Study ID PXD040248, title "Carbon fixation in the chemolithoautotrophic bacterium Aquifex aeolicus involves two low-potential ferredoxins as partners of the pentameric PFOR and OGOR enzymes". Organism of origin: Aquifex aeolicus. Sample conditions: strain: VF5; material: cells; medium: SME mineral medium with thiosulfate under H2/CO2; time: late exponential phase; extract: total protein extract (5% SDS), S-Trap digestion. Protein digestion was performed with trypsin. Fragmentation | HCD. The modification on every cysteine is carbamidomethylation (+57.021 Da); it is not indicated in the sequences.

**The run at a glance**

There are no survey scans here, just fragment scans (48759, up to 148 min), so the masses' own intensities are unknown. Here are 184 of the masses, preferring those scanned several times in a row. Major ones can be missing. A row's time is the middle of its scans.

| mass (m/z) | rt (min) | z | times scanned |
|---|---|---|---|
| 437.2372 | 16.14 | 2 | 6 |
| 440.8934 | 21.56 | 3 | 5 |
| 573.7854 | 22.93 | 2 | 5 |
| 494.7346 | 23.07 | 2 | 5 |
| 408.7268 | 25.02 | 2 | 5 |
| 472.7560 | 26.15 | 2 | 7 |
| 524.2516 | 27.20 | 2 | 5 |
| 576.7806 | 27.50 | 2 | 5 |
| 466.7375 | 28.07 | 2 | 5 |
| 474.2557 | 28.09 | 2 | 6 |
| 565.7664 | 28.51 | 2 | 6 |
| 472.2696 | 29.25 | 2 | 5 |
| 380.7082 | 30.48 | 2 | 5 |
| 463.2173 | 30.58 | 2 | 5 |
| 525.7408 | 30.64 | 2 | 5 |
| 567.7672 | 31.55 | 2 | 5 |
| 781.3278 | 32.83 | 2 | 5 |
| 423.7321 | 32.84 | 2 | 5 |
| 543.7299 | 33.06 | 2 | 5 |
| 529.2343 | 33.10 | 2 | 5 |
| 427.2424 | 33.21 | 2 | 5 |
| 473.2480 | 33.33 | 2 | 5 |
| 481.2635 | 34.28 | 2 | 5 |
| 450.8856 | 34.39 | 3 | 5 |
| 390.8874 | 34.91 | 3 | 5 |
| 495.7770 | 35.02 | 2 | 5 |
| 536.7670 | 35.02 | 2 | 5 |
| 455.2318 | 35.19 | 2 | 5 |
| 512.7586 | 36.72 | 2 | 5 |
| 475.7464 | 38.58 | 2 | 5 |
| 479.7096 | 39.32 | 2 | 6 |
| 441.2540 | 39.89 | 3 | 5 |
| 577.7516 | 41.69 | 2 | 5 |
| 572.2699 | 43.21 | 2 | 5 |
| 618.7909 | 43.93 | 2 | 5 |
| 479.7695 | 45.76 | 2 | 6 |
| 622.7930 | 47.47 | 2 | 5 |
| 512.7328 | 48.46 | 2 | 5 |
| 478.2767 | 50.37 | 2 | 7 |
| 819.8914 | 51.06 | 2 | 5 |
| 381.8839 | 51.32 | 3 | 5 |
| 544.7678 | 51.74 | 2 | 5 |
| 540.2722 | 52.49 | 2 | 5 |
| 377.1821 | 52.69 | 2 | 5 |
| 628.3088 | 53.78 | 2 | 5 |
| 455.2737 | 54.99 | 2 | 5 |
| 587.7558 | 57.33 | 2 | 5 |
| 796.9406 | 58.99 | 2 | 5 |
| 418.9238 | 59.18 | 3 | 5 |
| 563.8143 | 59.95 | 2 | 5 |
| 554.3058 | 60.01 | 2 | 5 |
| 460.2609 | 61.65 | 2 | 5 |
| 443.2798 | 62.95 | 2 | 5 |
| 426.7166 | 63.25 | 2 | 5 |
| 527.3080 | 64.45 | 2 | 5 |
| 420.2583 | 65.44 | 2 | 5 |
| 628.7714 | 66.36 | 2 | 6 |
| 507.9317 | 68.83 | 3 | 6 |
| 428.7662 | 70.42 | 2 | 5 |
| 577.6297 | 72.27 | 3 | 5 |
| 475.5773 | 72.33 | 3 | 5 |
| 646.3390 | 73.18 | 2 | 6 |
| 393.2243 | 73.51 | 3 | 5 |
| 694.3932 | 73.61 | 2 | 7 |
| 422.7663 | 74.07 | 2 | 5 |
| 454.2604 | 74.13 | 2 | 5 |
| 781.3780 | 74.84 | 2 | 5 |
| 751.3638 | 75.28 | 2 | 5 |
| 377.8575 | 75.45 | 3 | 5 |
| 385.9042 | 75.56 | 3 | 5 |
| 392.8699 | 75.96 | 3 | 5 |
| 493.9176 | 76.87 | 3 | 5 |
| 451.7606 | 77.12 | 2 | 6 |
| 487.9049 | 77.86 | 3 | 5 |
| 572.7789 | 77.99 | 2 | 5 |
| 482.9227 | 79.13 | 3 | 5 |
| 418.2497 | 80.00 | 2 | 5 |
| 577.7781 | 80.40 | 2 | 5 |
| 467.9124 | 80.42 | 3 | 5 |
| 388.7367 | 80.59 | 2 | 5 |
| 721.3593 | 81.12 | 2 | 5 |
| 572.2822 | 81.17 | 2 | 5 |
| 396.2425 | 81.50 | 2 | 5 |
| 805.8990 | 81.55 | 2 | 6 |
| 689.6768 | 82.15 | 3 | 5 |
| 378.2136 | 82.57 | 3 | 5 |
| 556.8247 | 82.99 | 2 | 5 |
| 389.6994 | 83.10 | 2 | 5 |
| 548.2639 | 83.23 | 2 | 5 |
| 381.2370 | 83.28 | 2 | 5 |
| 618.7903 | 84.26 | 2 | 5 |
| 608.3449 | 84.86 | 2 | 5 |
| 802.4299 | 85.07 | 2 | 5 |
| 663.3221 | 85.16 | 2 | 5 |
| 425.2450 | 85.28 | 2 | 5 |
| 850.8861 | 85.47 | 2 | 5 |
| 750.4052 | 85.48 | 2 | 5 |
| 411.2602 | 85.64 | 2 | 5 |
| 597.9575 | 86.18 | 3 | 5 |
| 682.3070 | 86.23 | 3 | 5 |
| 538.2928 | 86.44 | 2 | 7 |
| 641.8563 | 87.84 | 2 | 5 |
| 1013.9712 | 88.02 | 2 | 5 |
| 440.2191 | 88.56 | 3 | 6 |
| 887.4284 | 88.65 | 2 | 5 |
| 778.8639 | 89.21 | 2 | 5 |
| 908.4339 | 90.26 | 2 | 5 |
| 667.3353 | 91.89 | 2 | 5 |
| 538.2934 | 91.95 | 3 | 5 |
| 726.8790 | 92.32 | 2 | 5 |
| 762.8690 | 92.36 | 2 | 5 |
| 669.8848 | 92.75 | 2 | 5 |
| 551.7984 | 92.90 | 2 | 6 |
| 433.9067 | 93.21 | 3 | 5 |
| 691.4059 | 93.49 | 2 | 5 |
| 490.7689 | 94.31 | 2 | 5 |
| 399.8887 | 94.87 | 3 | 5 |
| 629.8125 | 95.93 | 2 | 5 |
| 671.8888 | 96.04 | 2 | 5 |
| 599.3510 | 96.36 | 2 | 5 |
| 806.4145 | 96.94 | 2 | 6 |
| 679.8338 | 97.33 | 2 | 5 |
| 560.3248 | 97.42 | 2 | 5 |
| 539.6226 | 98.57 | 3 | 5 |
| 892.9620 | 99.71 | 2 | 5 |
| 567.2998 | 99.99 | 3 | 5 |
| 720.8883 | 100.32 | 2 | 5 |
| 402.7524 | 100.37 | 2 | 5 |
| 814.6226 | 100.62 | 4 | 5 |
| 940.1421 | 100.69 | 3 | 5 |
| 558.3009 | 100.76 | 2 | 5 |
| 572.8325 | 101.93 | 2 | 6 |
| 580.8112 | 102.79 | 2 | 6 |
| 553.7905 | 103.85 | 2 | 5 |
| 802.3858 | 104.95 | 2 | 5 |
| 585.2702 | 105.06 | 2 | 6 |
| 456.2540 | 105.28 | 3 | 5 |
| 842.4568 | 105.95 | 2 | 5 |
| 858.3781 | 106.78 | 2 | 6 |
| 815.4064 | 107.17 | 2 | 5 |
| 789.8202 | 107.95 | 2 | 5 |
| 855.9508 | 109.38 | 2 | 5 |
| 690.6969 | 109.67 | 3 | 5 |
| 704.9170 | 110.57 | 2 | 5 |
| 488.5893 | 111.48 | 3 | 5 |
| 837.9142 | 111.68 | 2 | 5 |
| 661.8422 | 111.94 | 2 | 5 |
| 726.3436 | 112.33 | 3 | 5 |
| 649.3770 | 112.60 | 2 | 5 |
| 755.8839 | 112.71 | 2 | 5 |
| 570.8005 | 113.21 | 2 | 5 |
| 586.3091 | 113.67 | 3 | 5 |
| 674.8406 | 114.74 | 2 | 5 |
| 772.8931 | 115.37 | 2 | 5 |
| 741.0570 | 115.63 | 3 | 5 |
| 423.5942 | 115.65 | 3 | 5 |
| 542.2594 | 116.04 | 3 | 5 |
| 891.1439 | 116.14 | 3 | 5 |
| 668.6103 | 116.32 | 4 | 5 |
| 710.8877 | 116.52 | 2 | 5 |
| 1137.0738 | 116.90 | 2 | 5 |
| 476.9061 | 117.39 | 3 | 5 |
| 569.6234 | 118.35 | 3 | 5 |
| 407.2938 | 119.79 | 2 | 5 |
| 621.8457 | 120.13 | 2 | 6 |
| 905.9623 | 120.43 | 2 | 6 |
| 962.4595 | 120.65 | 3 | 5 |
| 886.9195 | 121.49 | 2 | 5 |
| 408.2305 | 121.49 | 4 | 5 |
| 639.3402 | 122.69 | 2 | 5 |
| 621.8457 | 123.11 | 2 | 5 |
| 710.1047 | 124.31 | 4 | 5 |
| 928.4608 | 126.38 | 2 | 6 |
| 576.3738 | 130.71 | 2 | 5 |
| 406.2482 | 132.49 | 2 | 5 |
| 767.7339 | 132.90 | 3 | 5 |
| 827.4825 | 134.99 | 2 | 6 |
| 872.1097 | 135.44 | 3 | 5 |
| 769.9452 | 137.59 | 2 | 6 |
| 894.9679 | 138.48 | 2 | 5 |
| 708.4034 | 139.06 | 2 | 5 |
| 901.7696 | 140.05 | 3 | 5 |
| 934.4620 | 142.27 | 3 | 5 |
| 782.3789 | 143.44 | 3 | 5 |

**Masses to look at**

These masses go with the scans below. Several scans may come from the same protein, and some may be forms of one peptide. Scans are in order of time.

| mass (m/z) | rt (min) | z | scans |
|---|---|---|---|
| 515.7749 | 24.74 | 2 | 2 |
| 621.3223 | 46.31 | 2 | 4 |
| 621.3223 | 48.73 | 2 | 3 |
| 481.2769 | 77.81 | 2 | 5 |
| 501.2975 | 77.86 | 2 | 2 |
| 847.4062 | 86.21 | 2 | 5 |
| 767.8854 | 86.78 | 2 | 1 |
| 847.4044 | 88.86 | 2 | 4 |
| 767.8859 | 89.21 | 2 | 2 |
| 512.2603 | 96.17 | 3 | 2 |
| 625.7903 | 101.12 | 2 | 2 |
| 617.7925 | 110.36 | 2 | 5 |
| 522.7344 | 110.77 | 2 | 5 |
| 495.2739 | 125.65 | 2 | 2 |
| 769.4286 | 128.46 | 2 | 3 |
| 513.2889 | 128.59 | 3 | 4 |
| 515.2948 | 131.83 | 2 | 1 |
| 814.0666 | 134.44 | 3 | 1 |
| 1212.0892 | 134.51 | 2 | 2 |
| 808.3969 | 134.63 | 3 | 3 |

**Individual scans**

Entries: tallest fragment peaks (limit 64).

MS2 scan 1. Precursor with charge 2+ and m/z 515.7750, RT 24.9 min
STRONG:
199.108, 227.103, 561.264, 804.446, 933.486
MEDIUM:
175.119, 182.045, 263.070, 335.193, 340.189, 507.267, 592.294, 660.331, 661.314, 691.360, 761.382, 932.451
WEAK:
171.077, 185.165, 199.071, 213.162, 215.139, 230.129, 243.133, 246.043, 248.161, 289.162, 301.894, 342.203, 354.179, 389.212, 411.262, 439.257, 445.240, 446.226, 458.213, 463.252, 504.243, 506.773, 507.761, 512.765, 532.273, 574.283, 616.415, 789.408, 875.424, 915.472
Ranked matches:
#1 PELVEQSTK | confident
Source protein: ATP synthase subunit beta (atpD, O67828)
Assigned peaks: LV-CO internal at 185.17, a2 at 199.11, LV internal at 213.16, EL-CO internal at 215.14, b2 at 227.10, EL internal at 243.13, y2 at 248.16, y3 at 335.19, b3 at 340.19, ELV internal at 342.20, a4 at 411.26, b4 at 439.26, y4-H2O at 445.24, y4-NH3 at 446.23, y4 at 463.25, precursor-H2O^2+ at 506.77, precursor-NH3^2+ at 507.27, y5-H2O at 574.28, y5 at 592.29, y6 at 691.36, y7 at 804.45, y8-H2O at 915.47, y8 at 933.49

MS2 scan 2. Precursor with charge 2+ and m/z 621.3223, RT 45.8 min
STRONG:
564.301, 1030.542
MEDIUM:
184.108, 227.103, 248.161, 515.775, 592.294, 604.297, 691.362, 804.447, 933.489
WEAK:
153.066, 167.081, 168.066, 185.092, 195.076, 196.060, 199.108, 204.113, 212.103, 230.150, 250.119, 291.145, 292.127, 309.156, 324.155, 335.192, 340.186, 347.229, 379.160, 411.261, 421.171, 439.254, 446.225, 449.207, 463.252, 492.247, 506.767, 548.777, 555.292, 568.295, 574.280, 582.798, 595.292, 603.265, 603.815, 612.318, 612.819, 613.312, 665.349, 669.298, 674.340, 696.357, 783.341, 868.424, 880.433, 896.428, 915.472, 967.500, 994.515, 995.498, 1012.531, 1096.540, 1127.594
Against scan 1, this peptide measures about 211.09 Da heavier. The peaks in common include that scan's y2, y3, y4, y5, y6, y7 and y8.
Ranked matches:
#1 NPPELVEQSTK | confident
Source protein: ATP synthase subunit beta (atpD, O67828)
Assigned peaks: a2 at 184.11, b2-NH3 at 195.08, PE-CO internal at 199.11, b2 at 212.10, PE internal at 227.10, y2-H2O at 230.15, y2 at 248.16, b3-H2O at 291.15, b3-NH3 at 292.13, b3 at 309.16, PPE internal at 324.16, y3 at 335.19, PEL internal at 340.19, b4-NH3 at 421.17, PELV internal at 439.25, y4-NH3 at 446.23, y4 at 463.25, y9-H2O^2+ at 506.77, y9^2+ at 515.78, y10-H2O^2+ at 555.29, y10^2+ at 564.30, PELVE internal at 568.30, y5-H2O at 574.28, y5 at 592.29, precursor-H2O^2+ at 612.32, precursor-H2O^2+ iso1 at 612.82, PPELVE internal at 665.35, y6-NH3 at 674.34, y6 at 691.36, PELVEQ internal at 696.36, y7 at 804.45, y8-H2O at 915.47, y8 at 933.49, y9-H2O at 1012.53, y9 at 1030.54, y10 at 1127.59
Another precursor seems to contribute: REYYGNIVTK, 2+, precursor 621.83. Ions: y3 at 347.23, b5 at 669.30, b6 at 783.34, b7 at 896.43, b8 at 995.50, b9 at 1096.54

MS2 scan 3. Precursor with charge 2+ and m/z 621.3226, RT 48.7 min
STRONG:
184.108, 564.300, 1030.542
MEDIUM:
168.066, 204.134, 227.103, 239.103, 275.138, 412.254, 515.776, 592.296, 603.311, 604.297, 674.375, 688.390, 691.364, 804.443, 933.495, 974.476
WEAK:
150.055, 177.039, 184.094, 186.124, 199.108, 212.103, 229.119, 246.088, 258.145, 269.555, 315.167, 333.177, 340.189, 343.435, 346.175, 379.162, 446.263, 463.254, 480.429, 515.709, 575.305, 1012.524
The same precursor as scan 2, but 3 min later. Shared peaks include scan 2's y4, y5, y6, y7, y8, y9, y9^2+ and y10^2+.
Ranked matches:
#1 NPPELVEQSTK | confident
Source protein: ATP synthase subunit beta (atpD, O67828)
Assigned peaks: a2 at 184.11, PE-CO internal at 199.11, b2 at 212.10, PE internal at 227.10, VE internal at 229.12, PEL internal at 340.19, y4 at 463.25, y9^2+ at 515.78, y10^2+ at 564.30, y5 at 592.30, y6 at 691.36, y7 at 804.44, y8 at 933.50, y9-H2O at 1012.52, y9 at 1030.54

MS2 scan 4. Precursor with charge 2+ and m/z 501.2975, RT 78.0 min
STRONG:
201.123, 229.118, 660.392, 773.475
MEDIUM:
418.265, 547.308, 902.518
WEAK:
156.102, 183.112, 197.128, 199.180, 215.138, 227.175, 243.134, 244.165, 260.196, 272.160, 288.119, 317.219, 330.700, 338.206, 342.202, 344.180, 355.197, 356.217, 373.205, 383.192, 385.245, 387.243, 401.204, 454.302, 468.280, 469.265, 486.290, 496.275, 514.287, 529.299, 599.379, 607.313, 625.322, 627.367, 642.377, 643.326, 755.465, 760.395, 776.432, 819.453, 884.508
Ranked matches:
#1 VEILETGIK | confident
Source protein: ATP synthase subunit beta (atpD, O67828)
Assigned peaks: IL-CO internal at 199.18, a2 at 201.12, EI-CO internal at 215.14, IL internal at 227.18, b2 at 229.12, EI internal at 243.13, y2 at 260.20, TGI internal at 272.16, ETG internal at 288.12, y3 at 317.22, y6^2+ at 330.70, EIL-H2O internal at 338.21, b3 at 342.20, LET internal at 344.18, EIL internal at 356.22, y7^2+ at 387.24, LETG internal at 401.20, y4 at 418.27, y5-H2O at 529.30, y5 at 547.31, y6-H2O at 642.38, y6 at 660.39, y7-H2O at 755.47, y7 at 773.48, y8-H2O at 884.51, y8 at 902.52

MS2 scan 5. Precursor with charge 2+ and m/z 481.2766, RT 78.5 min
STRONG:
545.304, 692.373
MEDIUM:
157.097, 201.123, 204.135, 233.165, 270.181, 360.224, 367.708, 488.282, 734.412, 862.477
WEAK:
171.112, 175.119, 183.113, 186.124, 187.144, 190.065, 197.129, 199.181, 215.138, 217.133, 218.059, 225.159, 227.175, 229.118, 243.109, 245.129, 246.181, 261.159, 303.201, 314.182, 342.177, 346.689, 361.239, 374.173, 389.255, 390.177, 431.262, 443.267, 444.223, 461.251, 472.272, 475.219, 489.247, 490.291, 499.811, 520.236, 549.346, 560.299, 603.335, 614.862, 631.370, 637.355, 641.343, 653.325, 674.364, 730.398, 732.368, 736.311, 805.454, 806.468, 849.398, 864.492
Ranked matches:
#1 VGLFGGAGVGK | confident
Source protein: ATP synthase subunit beta (atpD, O67828)
Assigned peaks: b2 at 157.10, GL internal at 171.11, y2-H2O at 186.12, y2 at 204.14, LF-CO internal at 233.17, GGAG internal at 243.11, LF internal at 261.16, b3 at 270.18, y3 at 303.20, y8^2+ at 346.69, y4 at 360.22, y5 at 431.26, precursor-H2O^2+ at 472.27, y6 at 488.28, y7 at 545.30, b8-H2O at 641.34, y8 at 692.37, y9 at 805.45, y10 at 862.48

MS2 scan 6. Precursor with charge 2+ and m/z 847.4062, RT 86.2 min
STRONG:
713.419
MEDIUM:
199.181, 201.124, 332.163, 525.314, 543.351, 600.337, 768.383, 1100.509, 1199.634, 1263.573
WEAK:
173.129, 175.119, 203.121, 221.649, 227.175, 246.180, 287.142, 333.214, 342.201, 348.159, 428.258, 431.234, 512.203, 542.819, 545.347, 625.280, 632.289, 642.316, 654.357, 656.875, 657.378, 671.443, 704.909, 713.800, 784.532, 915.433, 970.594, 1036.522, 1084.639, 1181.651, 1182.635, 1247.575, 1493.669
Ranked matches:
#1 TVMVYGQM(ox)NEPPGVR | confident
Source protein: ATP synthase subunit beta (atpD, O67828)
Assigned peaks: a2 at 173.13, y1 at 175.12, b2 at 201.12, b3 at 332.16, y4 at 428.26, b4 at 431.23, y5 at 525.31, y11^2+ at 632.29, y6 at 654.36, y8 at 915.43, y10 at 1100.51, y11 at 1263.57, y13 at 1493.67

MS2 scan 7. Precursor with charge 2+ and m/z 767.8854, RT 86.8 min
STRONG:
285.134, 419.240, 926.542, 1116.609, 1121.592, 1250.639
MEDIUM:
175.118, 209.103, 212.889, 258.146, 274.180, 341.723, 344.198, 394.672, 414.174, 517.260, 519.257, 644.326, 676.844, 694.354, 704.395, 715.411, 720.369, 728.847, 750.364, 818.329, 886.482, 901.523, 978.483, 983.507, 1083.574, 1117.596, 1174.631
Ranked matches:
#1 FHEGYSVVVGVGER | fairly confident
Source protein: ATP synthase subunit beta (atpD, O67828)
Assigned peaks: y1 at 175.12, b2 at 285.13, b3 at 414.17, y13^2+ at 694.35, y7 at 715.41, y9 at 901.52, y11 at 1121.59, y12 at 1250.64

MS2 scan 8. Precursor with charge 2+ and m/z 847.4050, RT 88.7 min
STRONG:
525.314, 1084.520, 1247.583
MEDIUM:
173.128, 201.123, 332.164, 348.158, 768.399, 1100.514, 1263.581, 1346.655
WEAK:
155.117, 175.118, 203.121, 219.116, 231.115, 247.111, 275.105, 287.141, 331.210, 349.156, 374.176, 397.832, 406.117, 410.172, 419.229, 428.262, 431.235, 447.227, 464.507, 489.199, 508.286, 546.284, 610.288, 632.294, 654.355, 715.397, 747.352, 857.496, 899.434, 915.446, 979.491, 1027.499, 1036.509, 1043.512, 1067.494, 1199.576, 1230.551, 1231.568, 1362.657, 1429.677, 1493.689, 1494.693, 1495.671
The same precursor as scan 6, but 2 min later. A modification may sit on another residue here, which would move the fragments between the two sites. Recurring here: scan 6's b2, y1, y4, y5, y6 and y13.
Ranked matches:
#1 TVM(ox)VYGQMNEPPGVR | confident
Source protein: ATP synthase subunit beta (atpD, O67828)
Assigned peaks: a2 at 173.13, y1 at 175.12, b2 at 201.12, VM(ox)-CO internal at 219.12, VM(ox) internal at 247.11, y3 at 331.21, b3 at 348.16, M(ox)VY internal at 410.17, y4 at 428.26, b4 at 447.23, y5-NH3 at 508.29, y5 at 525.31, b5 at 610.29, y6 at 654.36, y13^2+ at 747.35, y7 at 768.40, y8 at 899.43, y9 at 1027.50, y10-NH3 at 1067.49, y10 at 1084.52, y11-NH3 at 1230.55, y11 at 1247.58, y12 at 1346.66, y13 at 1493.69, y13 iso1 at 1494.69

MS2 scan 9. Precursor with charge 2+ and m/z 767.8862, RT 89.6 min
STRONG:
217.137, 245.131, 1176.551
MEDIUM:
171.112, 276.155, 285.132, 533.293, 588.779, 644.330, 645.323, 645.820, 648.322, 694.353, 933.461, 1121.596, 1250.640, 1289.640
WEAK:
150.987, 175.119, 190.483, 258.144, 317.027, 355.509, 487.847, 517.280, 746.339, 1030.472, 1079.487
The same precursor as scan 7, but 3 min later. Shared peaks include that scan's b2, y1, y11, y12 and y13^2+.
Ranked matches:
#1 FHEGYSVVVGVGER | fairly confident
Source protein: ATP synthase subunit beta (atpD, O67828)
Assigned peaks: y1 at 175.12, b2 at 285.13, y5 at 517.28, y13^2+ at 694.35, y11 at 1121.60, y12 at 1250.64
Another precursor seems to contribute: MLIGGEWVDKEEK, 2+, precursor 767.38. Ions: b2 at 245.13, y2 at 276.16, y4 at 533.29, y5 at 648.32, y10 at 1176.55, y11 at 1289.64

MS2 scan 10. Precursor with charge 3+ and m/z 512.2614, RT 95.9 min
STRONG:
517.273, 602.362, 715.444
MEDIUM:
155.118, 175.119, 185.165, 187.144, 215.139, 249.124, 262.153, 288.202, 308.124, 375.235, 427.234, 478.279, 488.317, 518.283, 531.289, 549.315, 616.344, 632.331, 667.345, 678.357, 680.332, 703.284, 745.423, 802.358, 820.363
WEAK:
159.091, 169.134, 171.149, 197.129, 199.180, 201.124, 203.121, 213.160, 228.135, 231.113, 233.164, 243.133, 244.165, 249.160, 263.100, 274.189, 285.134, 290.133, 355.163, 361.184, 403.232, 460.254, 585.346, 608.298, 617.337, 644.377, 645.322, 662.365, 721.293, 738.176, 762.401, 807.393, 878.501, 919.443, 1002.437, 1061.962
Same neutral mass as scan 9, at another charge, but 6 min later. Recurring here: scan 9's b2, y1 and y5.
Ranked matches:
#1 FHEGYSVVVGVGER | confident
Source protein: ATP synthase subunit beta (atpD, O67828)
Assigned peaks: y1 at 175.12, b2 at 285.13, y3 at 361.18, y4 at 460.25, y5 at 517.27, y6 at 616.34, b6-H2O at 703.28, b6 at 721.29, b7-H2O at 802.36, b7 at 820.36, b8 at 919.44
Another precursor seems to contribute: SGYLNLISR, 2+, precursor 511.79. Ions: y2 at 262.15, b3 at 308.12, y3 at 375.24, y4 at 488.32, y5 at 602.36, y6 at 715.44

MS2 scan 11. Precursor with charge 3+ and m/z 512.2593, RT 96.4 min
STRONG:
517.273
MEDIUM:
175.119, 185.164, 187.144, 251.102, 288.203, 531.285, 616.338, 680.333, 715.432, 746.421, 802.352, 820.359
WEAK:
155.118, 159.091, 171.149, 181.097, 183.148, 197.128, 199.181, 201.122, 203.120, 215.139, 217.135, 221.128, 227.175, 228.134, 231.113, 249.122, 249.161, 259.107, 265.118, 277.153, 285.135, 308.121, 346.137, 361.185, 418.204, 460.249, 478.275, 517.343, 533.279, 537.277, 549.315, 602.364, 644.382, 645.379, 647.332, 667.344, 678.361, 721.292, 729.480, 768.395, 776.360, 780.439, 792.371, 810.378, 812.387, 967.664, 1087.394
Same neutral mass as scan 9, in a different charge state, but 7 min later. Shared peaks include scan 9's b2, y1 and y5.
Ranked matches:
#1 FHEGYSVVVGVGER | confident
Source protein: ATP synthase subunit beta (atpD, O67828)
Assigned peaks: y1 at 175.12, y3^2+ at 181.10, b2 at 285.14, y3 at 361.19, y4 at 460.25, y5 at 517.27, y6 at 616.34, b6 at 721.29, a7 at 792.37, b7-H2O at 802.35, b7 at 820.36

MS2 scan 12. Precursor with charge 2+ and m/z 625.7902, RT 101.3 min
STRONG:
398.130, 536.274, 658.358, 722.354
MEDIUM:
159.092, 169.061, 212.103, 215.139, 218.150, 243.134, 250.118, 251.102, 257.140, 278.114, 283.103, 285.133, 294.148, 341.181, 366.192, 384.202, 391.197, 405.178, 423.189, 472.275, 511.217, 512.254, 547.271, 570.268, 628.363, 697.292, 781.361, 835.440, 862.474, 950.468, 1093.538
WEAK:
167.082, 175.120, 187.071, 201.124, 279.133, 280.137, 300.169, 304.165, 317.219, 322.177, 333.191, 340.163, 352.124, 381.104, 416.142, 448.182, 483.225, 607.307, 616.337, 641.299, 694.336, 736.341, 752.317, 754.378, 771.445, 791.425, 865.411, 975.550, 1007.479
Ranked matches:
#1 EGNDLWLEM(ox)K | confident
Source protein: ATP synthase subunit beta (atpD, O67828)
Assigned peaks: imm W at 159.09, b2-H2O at 169.06, b2 at 187.07, b3-H2O at 283.10, y2 at 294.15, b4-H2O at 398.13, y3-H2O at 405.18, b4 at 416.14, y3 at 423.19, y4-CH4SO at 472.28, b5-H2O at 511.22, y4 at 536.27, y5-CH4SO at 658.36, b6-H2O at 697.29, y5 at 722.35, y6-CH4SO at 771.45, y6 at 835.44, y7 at 950.47
Another precursor seems to contribute: HFVGEPNPNQLEMYAK, 3+, precursor 625.30. Ions: y2 at 218.15, b2 at 285.13, b3 at 384.20, y4 at 512.25, b5 at 570.27, y5 at 641.30, y6 at 754.38, b7 at 781.36, y9 at 1093.54

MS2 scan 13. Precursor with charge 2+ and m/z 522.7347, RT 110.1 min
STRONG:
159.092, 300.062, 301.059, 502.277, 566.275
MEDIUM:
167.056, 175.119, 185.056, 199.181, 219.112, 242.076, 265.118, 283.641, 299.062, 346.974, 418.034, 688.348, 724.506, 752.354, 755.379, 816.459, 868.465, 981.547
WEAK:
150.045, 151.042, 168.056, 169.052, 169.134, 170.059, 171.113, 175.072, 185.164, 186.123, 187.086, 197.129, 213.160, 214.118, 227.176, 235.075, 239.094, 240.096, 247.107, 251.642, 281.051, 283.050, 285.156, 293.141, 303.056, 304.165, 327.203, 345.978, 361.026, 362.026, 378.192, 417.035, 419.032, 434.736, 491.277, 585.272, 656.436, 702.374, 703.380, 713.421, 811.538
Ranked matches:
#1 EYWPM(ox)FR | fairly confident
Source protein: ATP synthase subunit beta (atpD, O67828)
Assigned peaks: imm W at 159.09, y1 at 175.12, y4-CH4SO^2+ at 251.64, a2 at 265.12, y4^2+ at 283.64, y4-CH4SO at 502.28, y4 at 566.28, y5 at 752.35

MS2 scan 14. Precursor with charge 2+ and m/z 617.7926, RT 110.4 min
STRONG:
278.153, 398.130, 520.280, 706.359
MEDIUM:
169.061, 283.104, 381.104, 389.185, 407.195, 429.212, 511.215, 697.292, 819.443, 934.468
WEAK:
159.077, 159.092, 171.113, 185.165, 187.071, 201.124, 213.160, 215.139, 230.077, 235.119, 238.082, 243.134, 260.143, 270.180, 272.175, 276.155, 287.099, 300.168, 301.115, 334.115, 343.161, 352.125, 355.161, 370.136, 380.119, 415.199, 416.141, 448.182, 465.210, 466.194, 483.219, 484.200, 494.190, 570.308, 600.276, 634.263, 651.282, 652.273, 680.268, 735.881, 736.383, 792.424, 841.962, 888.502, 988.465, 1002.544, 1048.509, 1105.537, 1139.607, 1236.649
Relative to scan 12, the neutral mass is about 16.00 Da lighter. The peaks in common include that scan's b2 and b4. Shifted by that mass: that scan's y2 to 278.15, y3 to 407.20, y4 to 520.28, y5 to 706.36, y6 to 819.44.
Ranked matches:
#1 EGNDLWLEMK | confident
Source protein: ATP synthase subunit beta (atpD, O67828)
Assigned peaks: a2 at 159.08, imm W at 159.09, b2-H2O at 169.06, b2 at 187.07, LE-CO internal at 215.14, ND internal at 230.08, LE internal at 243.13, y2-H2O at 260.14, LW-CO internal at 272.18, y2 at 278.15, b3-H2O at 283.10, GND internal at 287.10, LW internal at 300.17, b3 at 301.12, NDL internal at 343.16, y3-H2O at 389.19, b4-H2O at 398.13, y3 at 407.20, DLW internal at 415.20, b4 at 416.14, WLE internal at 429.21, b5-H2O at 511.22, y4 at 520.28, b6-H2O at 697.29, y5 at 706.36, y6 at 819.44, y7 at 934.47, y8 at 1048.51, y9 at 1105.54

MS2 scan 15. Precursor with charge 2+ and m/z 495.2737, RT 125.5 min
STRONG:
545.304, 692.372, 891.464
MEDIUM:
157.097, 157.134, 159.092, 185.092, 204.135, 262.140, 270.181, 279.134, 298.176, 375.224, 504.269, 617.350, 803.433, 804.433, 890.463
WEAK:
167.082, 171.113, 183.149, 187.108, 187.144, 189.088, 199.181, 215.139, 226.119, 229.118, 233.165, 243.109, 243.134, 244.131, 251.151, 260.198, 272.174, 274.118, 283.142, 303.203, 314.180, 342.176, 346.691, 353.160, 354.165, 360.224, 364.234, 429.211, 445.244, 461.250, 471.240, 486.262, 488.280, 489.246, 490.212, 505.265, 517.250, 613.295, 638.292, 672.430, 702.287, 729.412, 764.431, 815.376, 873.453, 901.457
Relative to scan 5, this peptide measures about 27.99 Da heavier. The peaks in common include scan 5's y2, y3, y4, y6, y7, y8 and y8^2+. Shifted by that mass: scan 5's b2 to 185.09, b3 to 298.18.
Ranked matches:
#1 (fo)-VGLFGGAGVGK | leaning
Source protein: ATP synthase subunit beta (atpD, O67828), if the peptide is right
Assigned peaks: a2 at 157.10, b2-H2O at 167.08, GL internal at 171.11, b2 at 185.09, y2-NH3 at 187.11, y2 at 204.14, GGAG internal at 243.11, a3 at 270.18, b3 at 298.18, y3 at 303.20, y8^2+ at 346.69, y4 at 360.22, b4 at 445.24, y6 at 488.28, y7 at 545.30, y8 at 692.37

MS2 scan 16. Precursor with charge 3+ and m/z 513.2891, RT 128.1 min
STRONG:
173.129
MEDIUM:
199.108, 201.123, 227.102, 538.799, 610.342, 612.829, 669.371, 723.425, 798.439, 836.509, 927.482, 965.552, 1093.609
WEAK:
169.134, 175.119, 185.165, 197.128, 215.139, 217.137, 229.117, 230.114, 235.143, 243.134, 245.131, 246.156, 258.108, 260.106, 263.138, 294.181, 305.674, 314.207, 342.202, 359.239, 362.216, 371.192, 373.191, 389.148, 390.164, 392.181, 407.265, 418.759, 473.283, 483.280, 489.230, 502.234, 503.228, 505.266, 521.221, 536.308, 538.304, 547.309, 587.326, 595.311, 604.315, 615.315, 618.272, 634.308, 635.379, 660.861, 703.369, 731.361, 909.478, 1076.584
Ranked matches:
#1 TVLMQELIHNIAR | confident
Source protein: ATP synthase subunit beta (atpD, O67828)
Assigned peaks: a2 at 173.13, y1 at 175.12, b2 at 201.12, EL-CO internal at 215.14, LM-CO internal at 217.14, QE-CO internal at 230.11, EL internal at 243.13, LM internal at 245.13, y2 at 246.16, QE internal at 258.11, MQ internal at 260.11, y5^2+ at 305.67, b3 at 314.21, y3 at 359.24, y6^2+ at 362.22, QEL internal at 371.19, LMQ internal at 373.19, MQE internal at 389.15, y7^2+ at 418.76, y4 at 473.28, y8^2+ at 483.28, LMQE internal at 502.23, y9-H2O^2+ at 538.30, y9-NH3^2+ at 538.80, y9^2+ at 547.31, y10-NH3^2+ at 604.32, y5 at 610.34, y10^2+ at 612.83, y11-NH3^2+ at 660.86, y11^2+ at 669.37, y6 at 723.43, y7 at 836.51, y8 at 965.55, y9-NH3 at 1076.58, y9 at 1093.61

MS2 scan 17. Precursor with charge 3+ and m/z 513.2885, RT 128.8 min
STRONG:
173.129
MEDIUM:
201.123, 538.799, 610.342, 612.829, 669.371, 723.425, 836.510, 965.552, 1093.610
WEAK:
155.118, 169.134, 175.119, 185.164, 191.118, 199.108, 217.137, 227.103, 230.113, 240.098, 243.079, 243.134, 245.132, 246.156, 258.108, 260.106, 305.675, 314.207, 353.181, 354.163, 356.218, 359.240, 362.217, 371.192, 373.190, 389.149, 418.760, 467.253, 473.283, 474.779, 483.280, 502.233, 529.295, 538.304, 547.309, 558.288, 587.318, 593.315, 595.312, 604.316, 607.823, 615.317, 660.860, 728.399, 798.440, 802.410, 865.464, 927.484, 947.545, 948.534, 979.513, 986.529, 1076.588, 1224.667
Same precursor as scan 16. The peaks in common include scan 16's y7, y7^2+, y8, y8^2+, y9, y9^2+, y10^2+ and y11^2+.
Ranked matches:
#1 TVLMQELIHNIAR | confident
Source protein: ATP synthase subunit beta (atpD, O67828)
Assigned peaks: a2 at 173.13, y1 at 175.12, b2 at 201.12, LM-CO internal at 217.14, QE-CO internal at 230.11, QE-H2O internal at 240.10, EL internal at 243.13, LM internal at 245.13, y2 at 246.16, QE internal at 258.11, MQ internal at 260.11, y5^2+ at 305.68, b3 at 314.21, QEL-H2O internal at 353.18, ELI internal at 356.22, y3 at 359.24, y6^2+ at 362.22, QEL internal at 371.19, LMQ internal at 373.19, MQE internal at 389.15, y7^2+ at 418.76, y4 at 473.28, y8^2+ at 483.28, LMQE internal at 502.23, y9-H2O^2+ at 538.30, y9-NH3^2+ at 538.80, y9^2+ at 547.31, y5-NH3 at 593.32, y10-NH3^2+ at 604.32, y5 at 610.34, y10^2+ at 612.83, y11-NH3^2+ at 660.86, y11^2+ at 669.37, y6 at 723.43, y7 at 836.51, y8-H2O at 947.55, y8-NH3 at 948.53, y8 at 965.55, y9-NH3 at 1076.59, y9 at 1093.61

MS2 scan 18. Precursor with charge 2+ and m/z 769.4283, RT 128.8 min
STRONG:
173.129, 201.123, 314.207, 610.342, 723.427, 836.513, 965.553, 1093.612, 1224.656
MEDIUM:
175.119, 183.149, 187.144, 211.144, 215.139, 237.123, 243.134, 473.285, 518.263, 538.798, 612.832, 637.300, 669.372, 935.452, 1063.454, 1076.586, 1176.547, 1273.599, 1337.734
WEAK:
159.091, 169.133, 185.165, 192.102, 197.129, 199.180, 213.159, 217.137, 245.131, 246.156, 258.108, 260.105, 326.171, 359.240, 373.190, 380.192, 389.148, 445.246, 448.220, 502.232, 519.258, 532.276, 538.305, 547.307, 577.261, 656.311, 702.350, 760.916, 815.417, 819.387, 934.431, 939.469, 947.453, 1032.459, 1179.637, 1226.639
Same neutral mass as scan 17, at another charge and at about the same time. The peaks in common include scan 17's y5, y6, y7, y8, y9, y9^2+, y10^2+ and y11^2+.
Ranked matches:
#1 TVLMQELIHNIAR | confident
Source protein: ATP synthase subunit beta (atpD, O67828)
Assigned peaks: a2 at 173.13, y1 at 175.12, VL-CO internal at 185.17, b2 at 201.12, VL internal at 213.16, EL-CO internal at 215.14, LM-CO internal at 217.14, EL internal at 243.13, LM internal at 245.13, y2 at 246.16, QE internal at 258.11, MQ internal at 260.11, b3 at 314.21, y3 at 359.24, LMQ internal at 373.19, MQE internal at 389.15, b4 at 445.25, y4 at 473.29, LMQE internal at 502.23, y9-H2O^2+ at 538.31, y9-NH3^2+ at 538.80, y9^2+ at 547.31, y5 at 610.34, y10^2+ at 612.83, y11^2+ at 669.37, b6 at 702.35, y6 at 723.43, precursor-NH3^2+ at 760.92, y7 at 836.51, y8 at 965.55, y9-NH3 at 1076.59, y9 at 1093.61, y10 at 1224.66, y11 at 1337.73

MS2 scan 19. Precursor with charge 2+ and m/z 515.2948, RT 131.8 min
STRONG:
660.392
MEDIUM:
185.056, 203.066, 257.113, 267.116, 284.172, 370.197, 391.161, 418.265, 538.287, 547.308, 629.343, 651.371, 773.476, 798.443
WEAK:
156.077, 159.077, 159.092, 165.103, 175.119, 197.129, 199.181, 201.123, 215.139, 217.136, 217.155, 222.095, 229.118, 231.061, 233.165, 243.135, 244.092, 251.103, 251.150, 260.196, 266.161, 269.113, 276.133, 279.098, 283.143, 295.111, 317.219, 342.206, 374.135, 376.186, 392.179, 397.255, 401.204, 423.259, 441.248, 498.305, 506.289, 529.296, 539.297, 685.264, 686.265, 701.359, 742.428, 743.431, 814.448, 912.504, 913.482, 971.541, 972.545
Compared with scan 4, the neutral mass is about 27.99 Da heavier. Recurring here: scan 4's y2, y3, y4, y5, y6 and y7. Shifted by that mass: that scan's b2 to 257.11, b3 to 370.20.
Ranked matches:
#1 (fo)-VEILETGIK | tentative
Source protein: ATP synthase subunit beta (atpD, O67828), if the peptide is right
Assigned peaks: TG internal at 159.08, y4-NH3^2+ at 201.12, EI-CO internal at 215.14, a2 at 229.12, EI internal at 243.14, b2 at 257.11, y2 at 260.20, y3 at 317.22, a3 at 342.21, b3 at 370.20, LETG internal at 401.20, y4 at 418.27, precursor-H2O^2+ at 506.29, y5-H2O at 529.30, y5 at 547.31, y6 at 660.39, y7 at 773.48

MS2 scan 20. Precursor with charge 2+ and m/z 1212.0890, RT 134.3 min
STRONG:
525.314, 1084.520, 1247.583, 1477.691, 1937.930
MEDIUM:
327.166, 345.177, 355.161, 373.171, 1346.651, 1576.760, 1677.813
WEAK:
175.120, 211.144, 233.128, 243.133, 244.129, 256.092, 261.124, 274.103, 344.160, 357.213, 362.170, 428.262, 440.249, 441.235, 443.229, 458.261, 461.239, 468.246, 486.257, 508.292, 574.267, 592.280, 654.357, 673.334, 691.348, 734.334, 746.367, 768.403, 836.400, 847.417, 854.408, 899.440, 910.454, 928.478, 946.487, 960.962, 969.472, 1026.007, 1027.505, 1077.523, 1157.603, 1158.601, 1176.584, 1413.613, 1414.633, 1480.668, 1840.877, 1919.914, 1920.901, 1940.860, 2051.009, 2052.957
Compared with scan 6, this peptide measures about 729.37 Da heavier. Recurring here: scan 6's y1, y4, y5 and y6.
Ranked matches:
#1 ESGVLPYTVMVYGQMNEPPGVR | confident
Source protein: ATP synthase subunit beta (atpD, O67828)
Assigned peaks: y1 at 175.12, LP internal at 211.14, PY-CO internal at 233.13, SGV internal at 244.13, b3-H2O at 256.09, PY internal at 261.12, b3 at 274.10, PYT-H2O internal at 344.16, a4 at 345.18, b4-H2O at 355.16, SGVL internal at 357.21, PYT internal at 362.17, b4 at 373.17, y4 at 428.26, a5 at 458.26, PYTV internal at 461.24, b5-H2O at 468.25, b5 at 486.26, y5-NH3 at 508.29, y5 at 525.31, PYTVM internal at 592.28, y6 at 654.36, PYTVMV internal at 691.35, b7 at 746.37, y7 at 768.40, b8 at 847.42, y8 at 899.44, b9-H2O at 928.48, b9 at 946.49, y17^2+ at 969.47, y18^2+ at 1026.01, y9 at 1027.51, b10 at 1077.52, y10 at 1084.52, y11 at 1247.58, y12 at 1346.65, y13 at 1477.69, y14 at 1576.76, y15 at 1677.81, y16 at 1840.88, y17-H2O at 1919.91, y17-NH3 at 1920.90, y17 at 1937.93, y18 at 2051.01

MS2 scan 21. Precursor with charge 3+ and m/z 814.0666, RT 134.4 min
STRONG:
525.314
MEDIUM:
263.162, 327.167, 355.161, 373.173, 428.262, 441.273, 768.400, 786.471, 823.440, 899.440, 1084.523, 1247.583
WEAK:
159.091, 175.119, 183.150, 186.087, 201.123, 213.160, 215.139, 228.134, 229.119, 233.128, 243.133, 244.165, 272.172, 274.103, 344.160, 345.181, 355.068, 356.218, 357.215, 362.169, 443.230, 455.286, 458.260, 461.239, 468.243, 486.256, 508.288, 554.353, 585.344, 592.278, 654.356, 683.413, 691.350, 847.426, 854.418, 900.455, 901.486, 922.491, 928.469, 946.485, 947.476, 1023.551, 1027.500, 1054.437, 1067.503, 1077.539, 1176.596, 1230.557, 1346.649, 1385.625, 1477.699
Ranked matches:
#1 ESGVLPYTVM(ox)VYGQMNEPPGVR as its M+1 isotope | fairly confident
Source protein: ATP synthase subunit beta (atpD, O67828)
Assigned peaks: y1 at 175.12, GQ internal at 186.09, TV internal at 201.12, VL internal at 213.16, y5^2+ at 263.16, b3 at 274.10, PYT-H2O internal at 344.16, b4-H2O at 355.16, SGVL internal at 357.22, PYT internal at 362.17, b4 at 373.17, y4 at 428.26, a5 at 458.26, PYTV internal at 461.24, b5-H2O at 468.24, b5 at 486.26, y5-NH3 at 508.29, y5 at 525.31, y6 at 654.36, y7 at 768.40, b8 at 847.43, y8 at 899.44, b9-H2O at 928.47, b9 at 946.49, y9 at 1027.50, y10-NH3 at 1067.50, y10 at 1084.52, y11-NH3 at 1230.56, y11 at 1247.58, y12 at 1346.65

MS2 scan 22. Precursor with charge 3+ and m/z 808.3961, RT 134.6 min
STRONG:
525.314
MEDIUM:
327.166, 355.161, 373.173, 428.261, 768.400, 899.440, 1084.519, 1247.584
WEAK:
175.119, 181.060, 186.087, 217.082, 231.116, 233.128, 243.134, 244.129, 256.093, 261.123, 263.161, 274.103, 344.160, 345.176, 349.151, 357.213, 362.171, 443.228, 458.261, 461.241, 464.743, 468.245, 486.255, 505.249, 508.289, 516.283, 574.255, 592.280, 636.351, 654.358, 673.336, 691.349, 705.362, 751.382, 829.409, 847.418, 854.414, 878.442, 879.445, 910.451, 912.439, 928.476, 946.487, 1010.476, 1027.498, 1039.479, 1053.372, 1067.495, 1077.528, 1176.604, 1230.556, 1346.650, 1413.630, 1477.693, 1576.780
The same neutral mass as scan 20, in a different charge state and at about the same time. Recurring here: that scan's y6, y7, y8, y9, y10, y11, y12 and y13.
Ranked matches:
#1 ESGVLPYTVMVYGQMNEPPGVR | confident
Source protein: ATP synthase subunit beta (atpD, O67828)
Assigned peaks: y1 at 175.12, GQ internal at 186.09, b2 at 217.08, VM internal at 231.12, PY-CO internal at 233.13, SGV internal at 244.13, b3-H2O at 256.09, PY internal at 261.12, y5^2+ at 263.16, b3 at 274.10, PYT-H2O internal at 344.16, a4 at 345.18, YGQ internal at 349.15, b4-H2O at 355.16, SGVL internal at 357.21, PYT internal at 362.17, b4 at 373.17, y4 at 428.26, a5 at 458.26, PYTV internal at 461.24, b5-H2O at 468.25, b5 at 486.26, y9-H2O^2+ at 505.25, y5-NH3 at 508.29, y5 at 525.31, PYTVM internal at 592.28, y6-H2O at 636.35, y6 at 654.36, PYTVMV internal at 691.35, y7 at 768.40, b8-H2O at 829.41, b8 at 847.42, y8 at 899.44, b9-H2O at 928.48, b9 at 946.49, y9-NH3 at 1010.48, y9 at 1027.50, y10-NH3 at 1067.50, b10 at 1077.53, y10 at 1084.52, b11 at 1176.60, y11-NH3 at 1230.56, y11 at 1247.58, y12 at 1346.65, y13 at 1477.69

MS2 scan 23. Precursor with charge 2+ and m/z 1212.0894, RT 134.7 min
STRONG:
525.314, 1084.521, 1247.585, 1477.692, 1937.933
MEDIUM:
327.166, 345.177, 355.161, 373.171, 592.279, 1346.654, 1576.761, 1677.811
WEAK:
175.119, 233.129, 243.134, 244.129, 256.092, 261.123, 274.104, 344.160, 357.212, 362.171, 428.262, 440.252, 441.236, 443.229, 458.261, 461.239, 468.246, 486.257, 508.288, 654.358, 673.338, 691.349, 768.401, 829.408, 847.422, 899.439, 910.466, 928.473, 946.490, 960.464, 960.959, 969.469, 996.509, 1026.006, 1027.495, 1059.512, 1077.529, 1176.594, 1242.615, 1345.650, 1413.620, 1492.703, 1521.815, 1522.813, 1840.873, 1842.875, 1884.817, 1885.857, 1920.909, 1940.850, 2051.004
Same precursor as scan 20 and at about the same time. Shared peaks include that scan's y13, y14, y15, y16, y17, y17^2+, y18 and y18^2+.
Ranked matches:
#1 ESGVLPYTVMVYGQMNEPPGVR | confident
Source protein: ATP synthase subunit beta (atpD, O67828)
Assigned peaks: y1 at 175.12, PY-CO internal at 233.13, SGV internal at 244.13, b3-H2O at 256.09, PY internal at 261.12, b3 at 274.10, PYT-H2O internal at 344.16, a4 at 345.18, b4-H2O at 355.16, SGVL internal at 357.21, PYT internal at 362.17, b4 at 373.17, y4 at 428.26, a5 at 458.26, PYTV internal at 461.24, b5-H2O at 468.25, b5 at 486.26, y5-NH3 at 508.29, y5 at 525.31, PYTVM internal at 592.28, y6 at 654.36, PYTVMV internal at 691.35, y7 at 768.40, b8-H2O at 829.41, b8 at 847.42, y8 at 899.44, b9-H2O at 928.47, b9 at 946.49, y17-H2O^2+ at 960.46, y17-NH3^2+ at 960.96, y17^2+ at 969.47, y18^2+ at 1026.01, y9 at 1027.50, b10-H2O at 1059.51, b10 at 1077.53, y10 at 1084.52, b11 at 1176.59, y11 at 1247.59, y12 at 1346.65, y13 at 1477.69, y14 at 1576.76, y15 at 1677.81, y16 at 1840.87, y17-NH3 at 1920.91, y17 at 1937.93, y18 at 2051.00

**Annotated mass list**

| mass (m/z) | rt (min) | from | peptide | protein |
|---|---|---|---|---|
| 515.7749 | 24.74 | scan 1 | PELVEQSTK | atpD |
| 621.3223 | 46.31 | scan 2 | NPPELVEQSTK | atpD |
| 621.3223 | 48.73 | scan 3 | NPPELVEQSTK | atpD |
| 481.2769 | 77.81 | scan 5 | VGLFGGAGVGK | atpD |
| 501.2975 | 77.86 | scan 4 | VEILETGIK | atpD |
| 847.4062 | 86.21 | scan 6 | TVMVYGQM(ox)NEPPGVR | atpD |
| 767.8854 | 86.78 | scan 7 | FHEGYSVVVGVGER | atpD |
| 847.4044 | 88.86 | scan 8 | TVM(ox)VYGQMNEPPGVR | atpD |
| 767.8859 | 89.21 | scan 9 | FHEGYSVVVGVGER | atpD |
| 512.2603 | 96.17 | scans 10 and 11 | FHEGYSVVVGVGER | atpD |
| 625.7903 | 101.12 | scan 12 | EGNDLWLEM(ox)K | atpD |
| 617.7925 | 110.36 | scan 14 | EGNDLWLEMK | atpD |
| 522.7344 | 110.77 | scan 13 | EYWPM(ox)FR | atpD |
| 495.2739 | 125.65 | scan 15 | (fo)-VGLFGGAGVGK (uncertain) | atpD, if the peptide is right |
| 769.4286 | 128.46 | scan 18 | TVLMQELIHNIAR | atpD |
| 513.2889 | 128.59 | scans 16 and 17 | TVLMQELIHNIAR | atpD |
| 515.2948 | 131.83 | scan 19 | (fo)-VEILETGIK (uncertain) | atpD, if the peptide is right |
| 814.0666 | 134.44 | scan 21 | ESGVLPYTVM(ox)VYGQMNEPPGVR as its M+1 isotope | atpD |
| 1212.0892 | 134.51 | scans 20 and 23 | ESGVLPYTVMVYGQMNEPPGVR | atpD |
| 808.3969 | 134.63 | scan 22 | ESGVLPYTVMVYGQMNEPPGVR | atpD |

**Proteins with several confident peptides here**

- Scans 1, 2, 3, 4, 5, 6, 7, 8, 9, 10, 11, 12, 13, 14, 16, 17, 18, 20, 21, 22 and 23: 10 peptides of ATP synthase subunit beta (atpD, O67828). These scans cover residues 119-145, 159-196 and 199-230 of its 478 residues. Scans 15 and 19 may belong here too.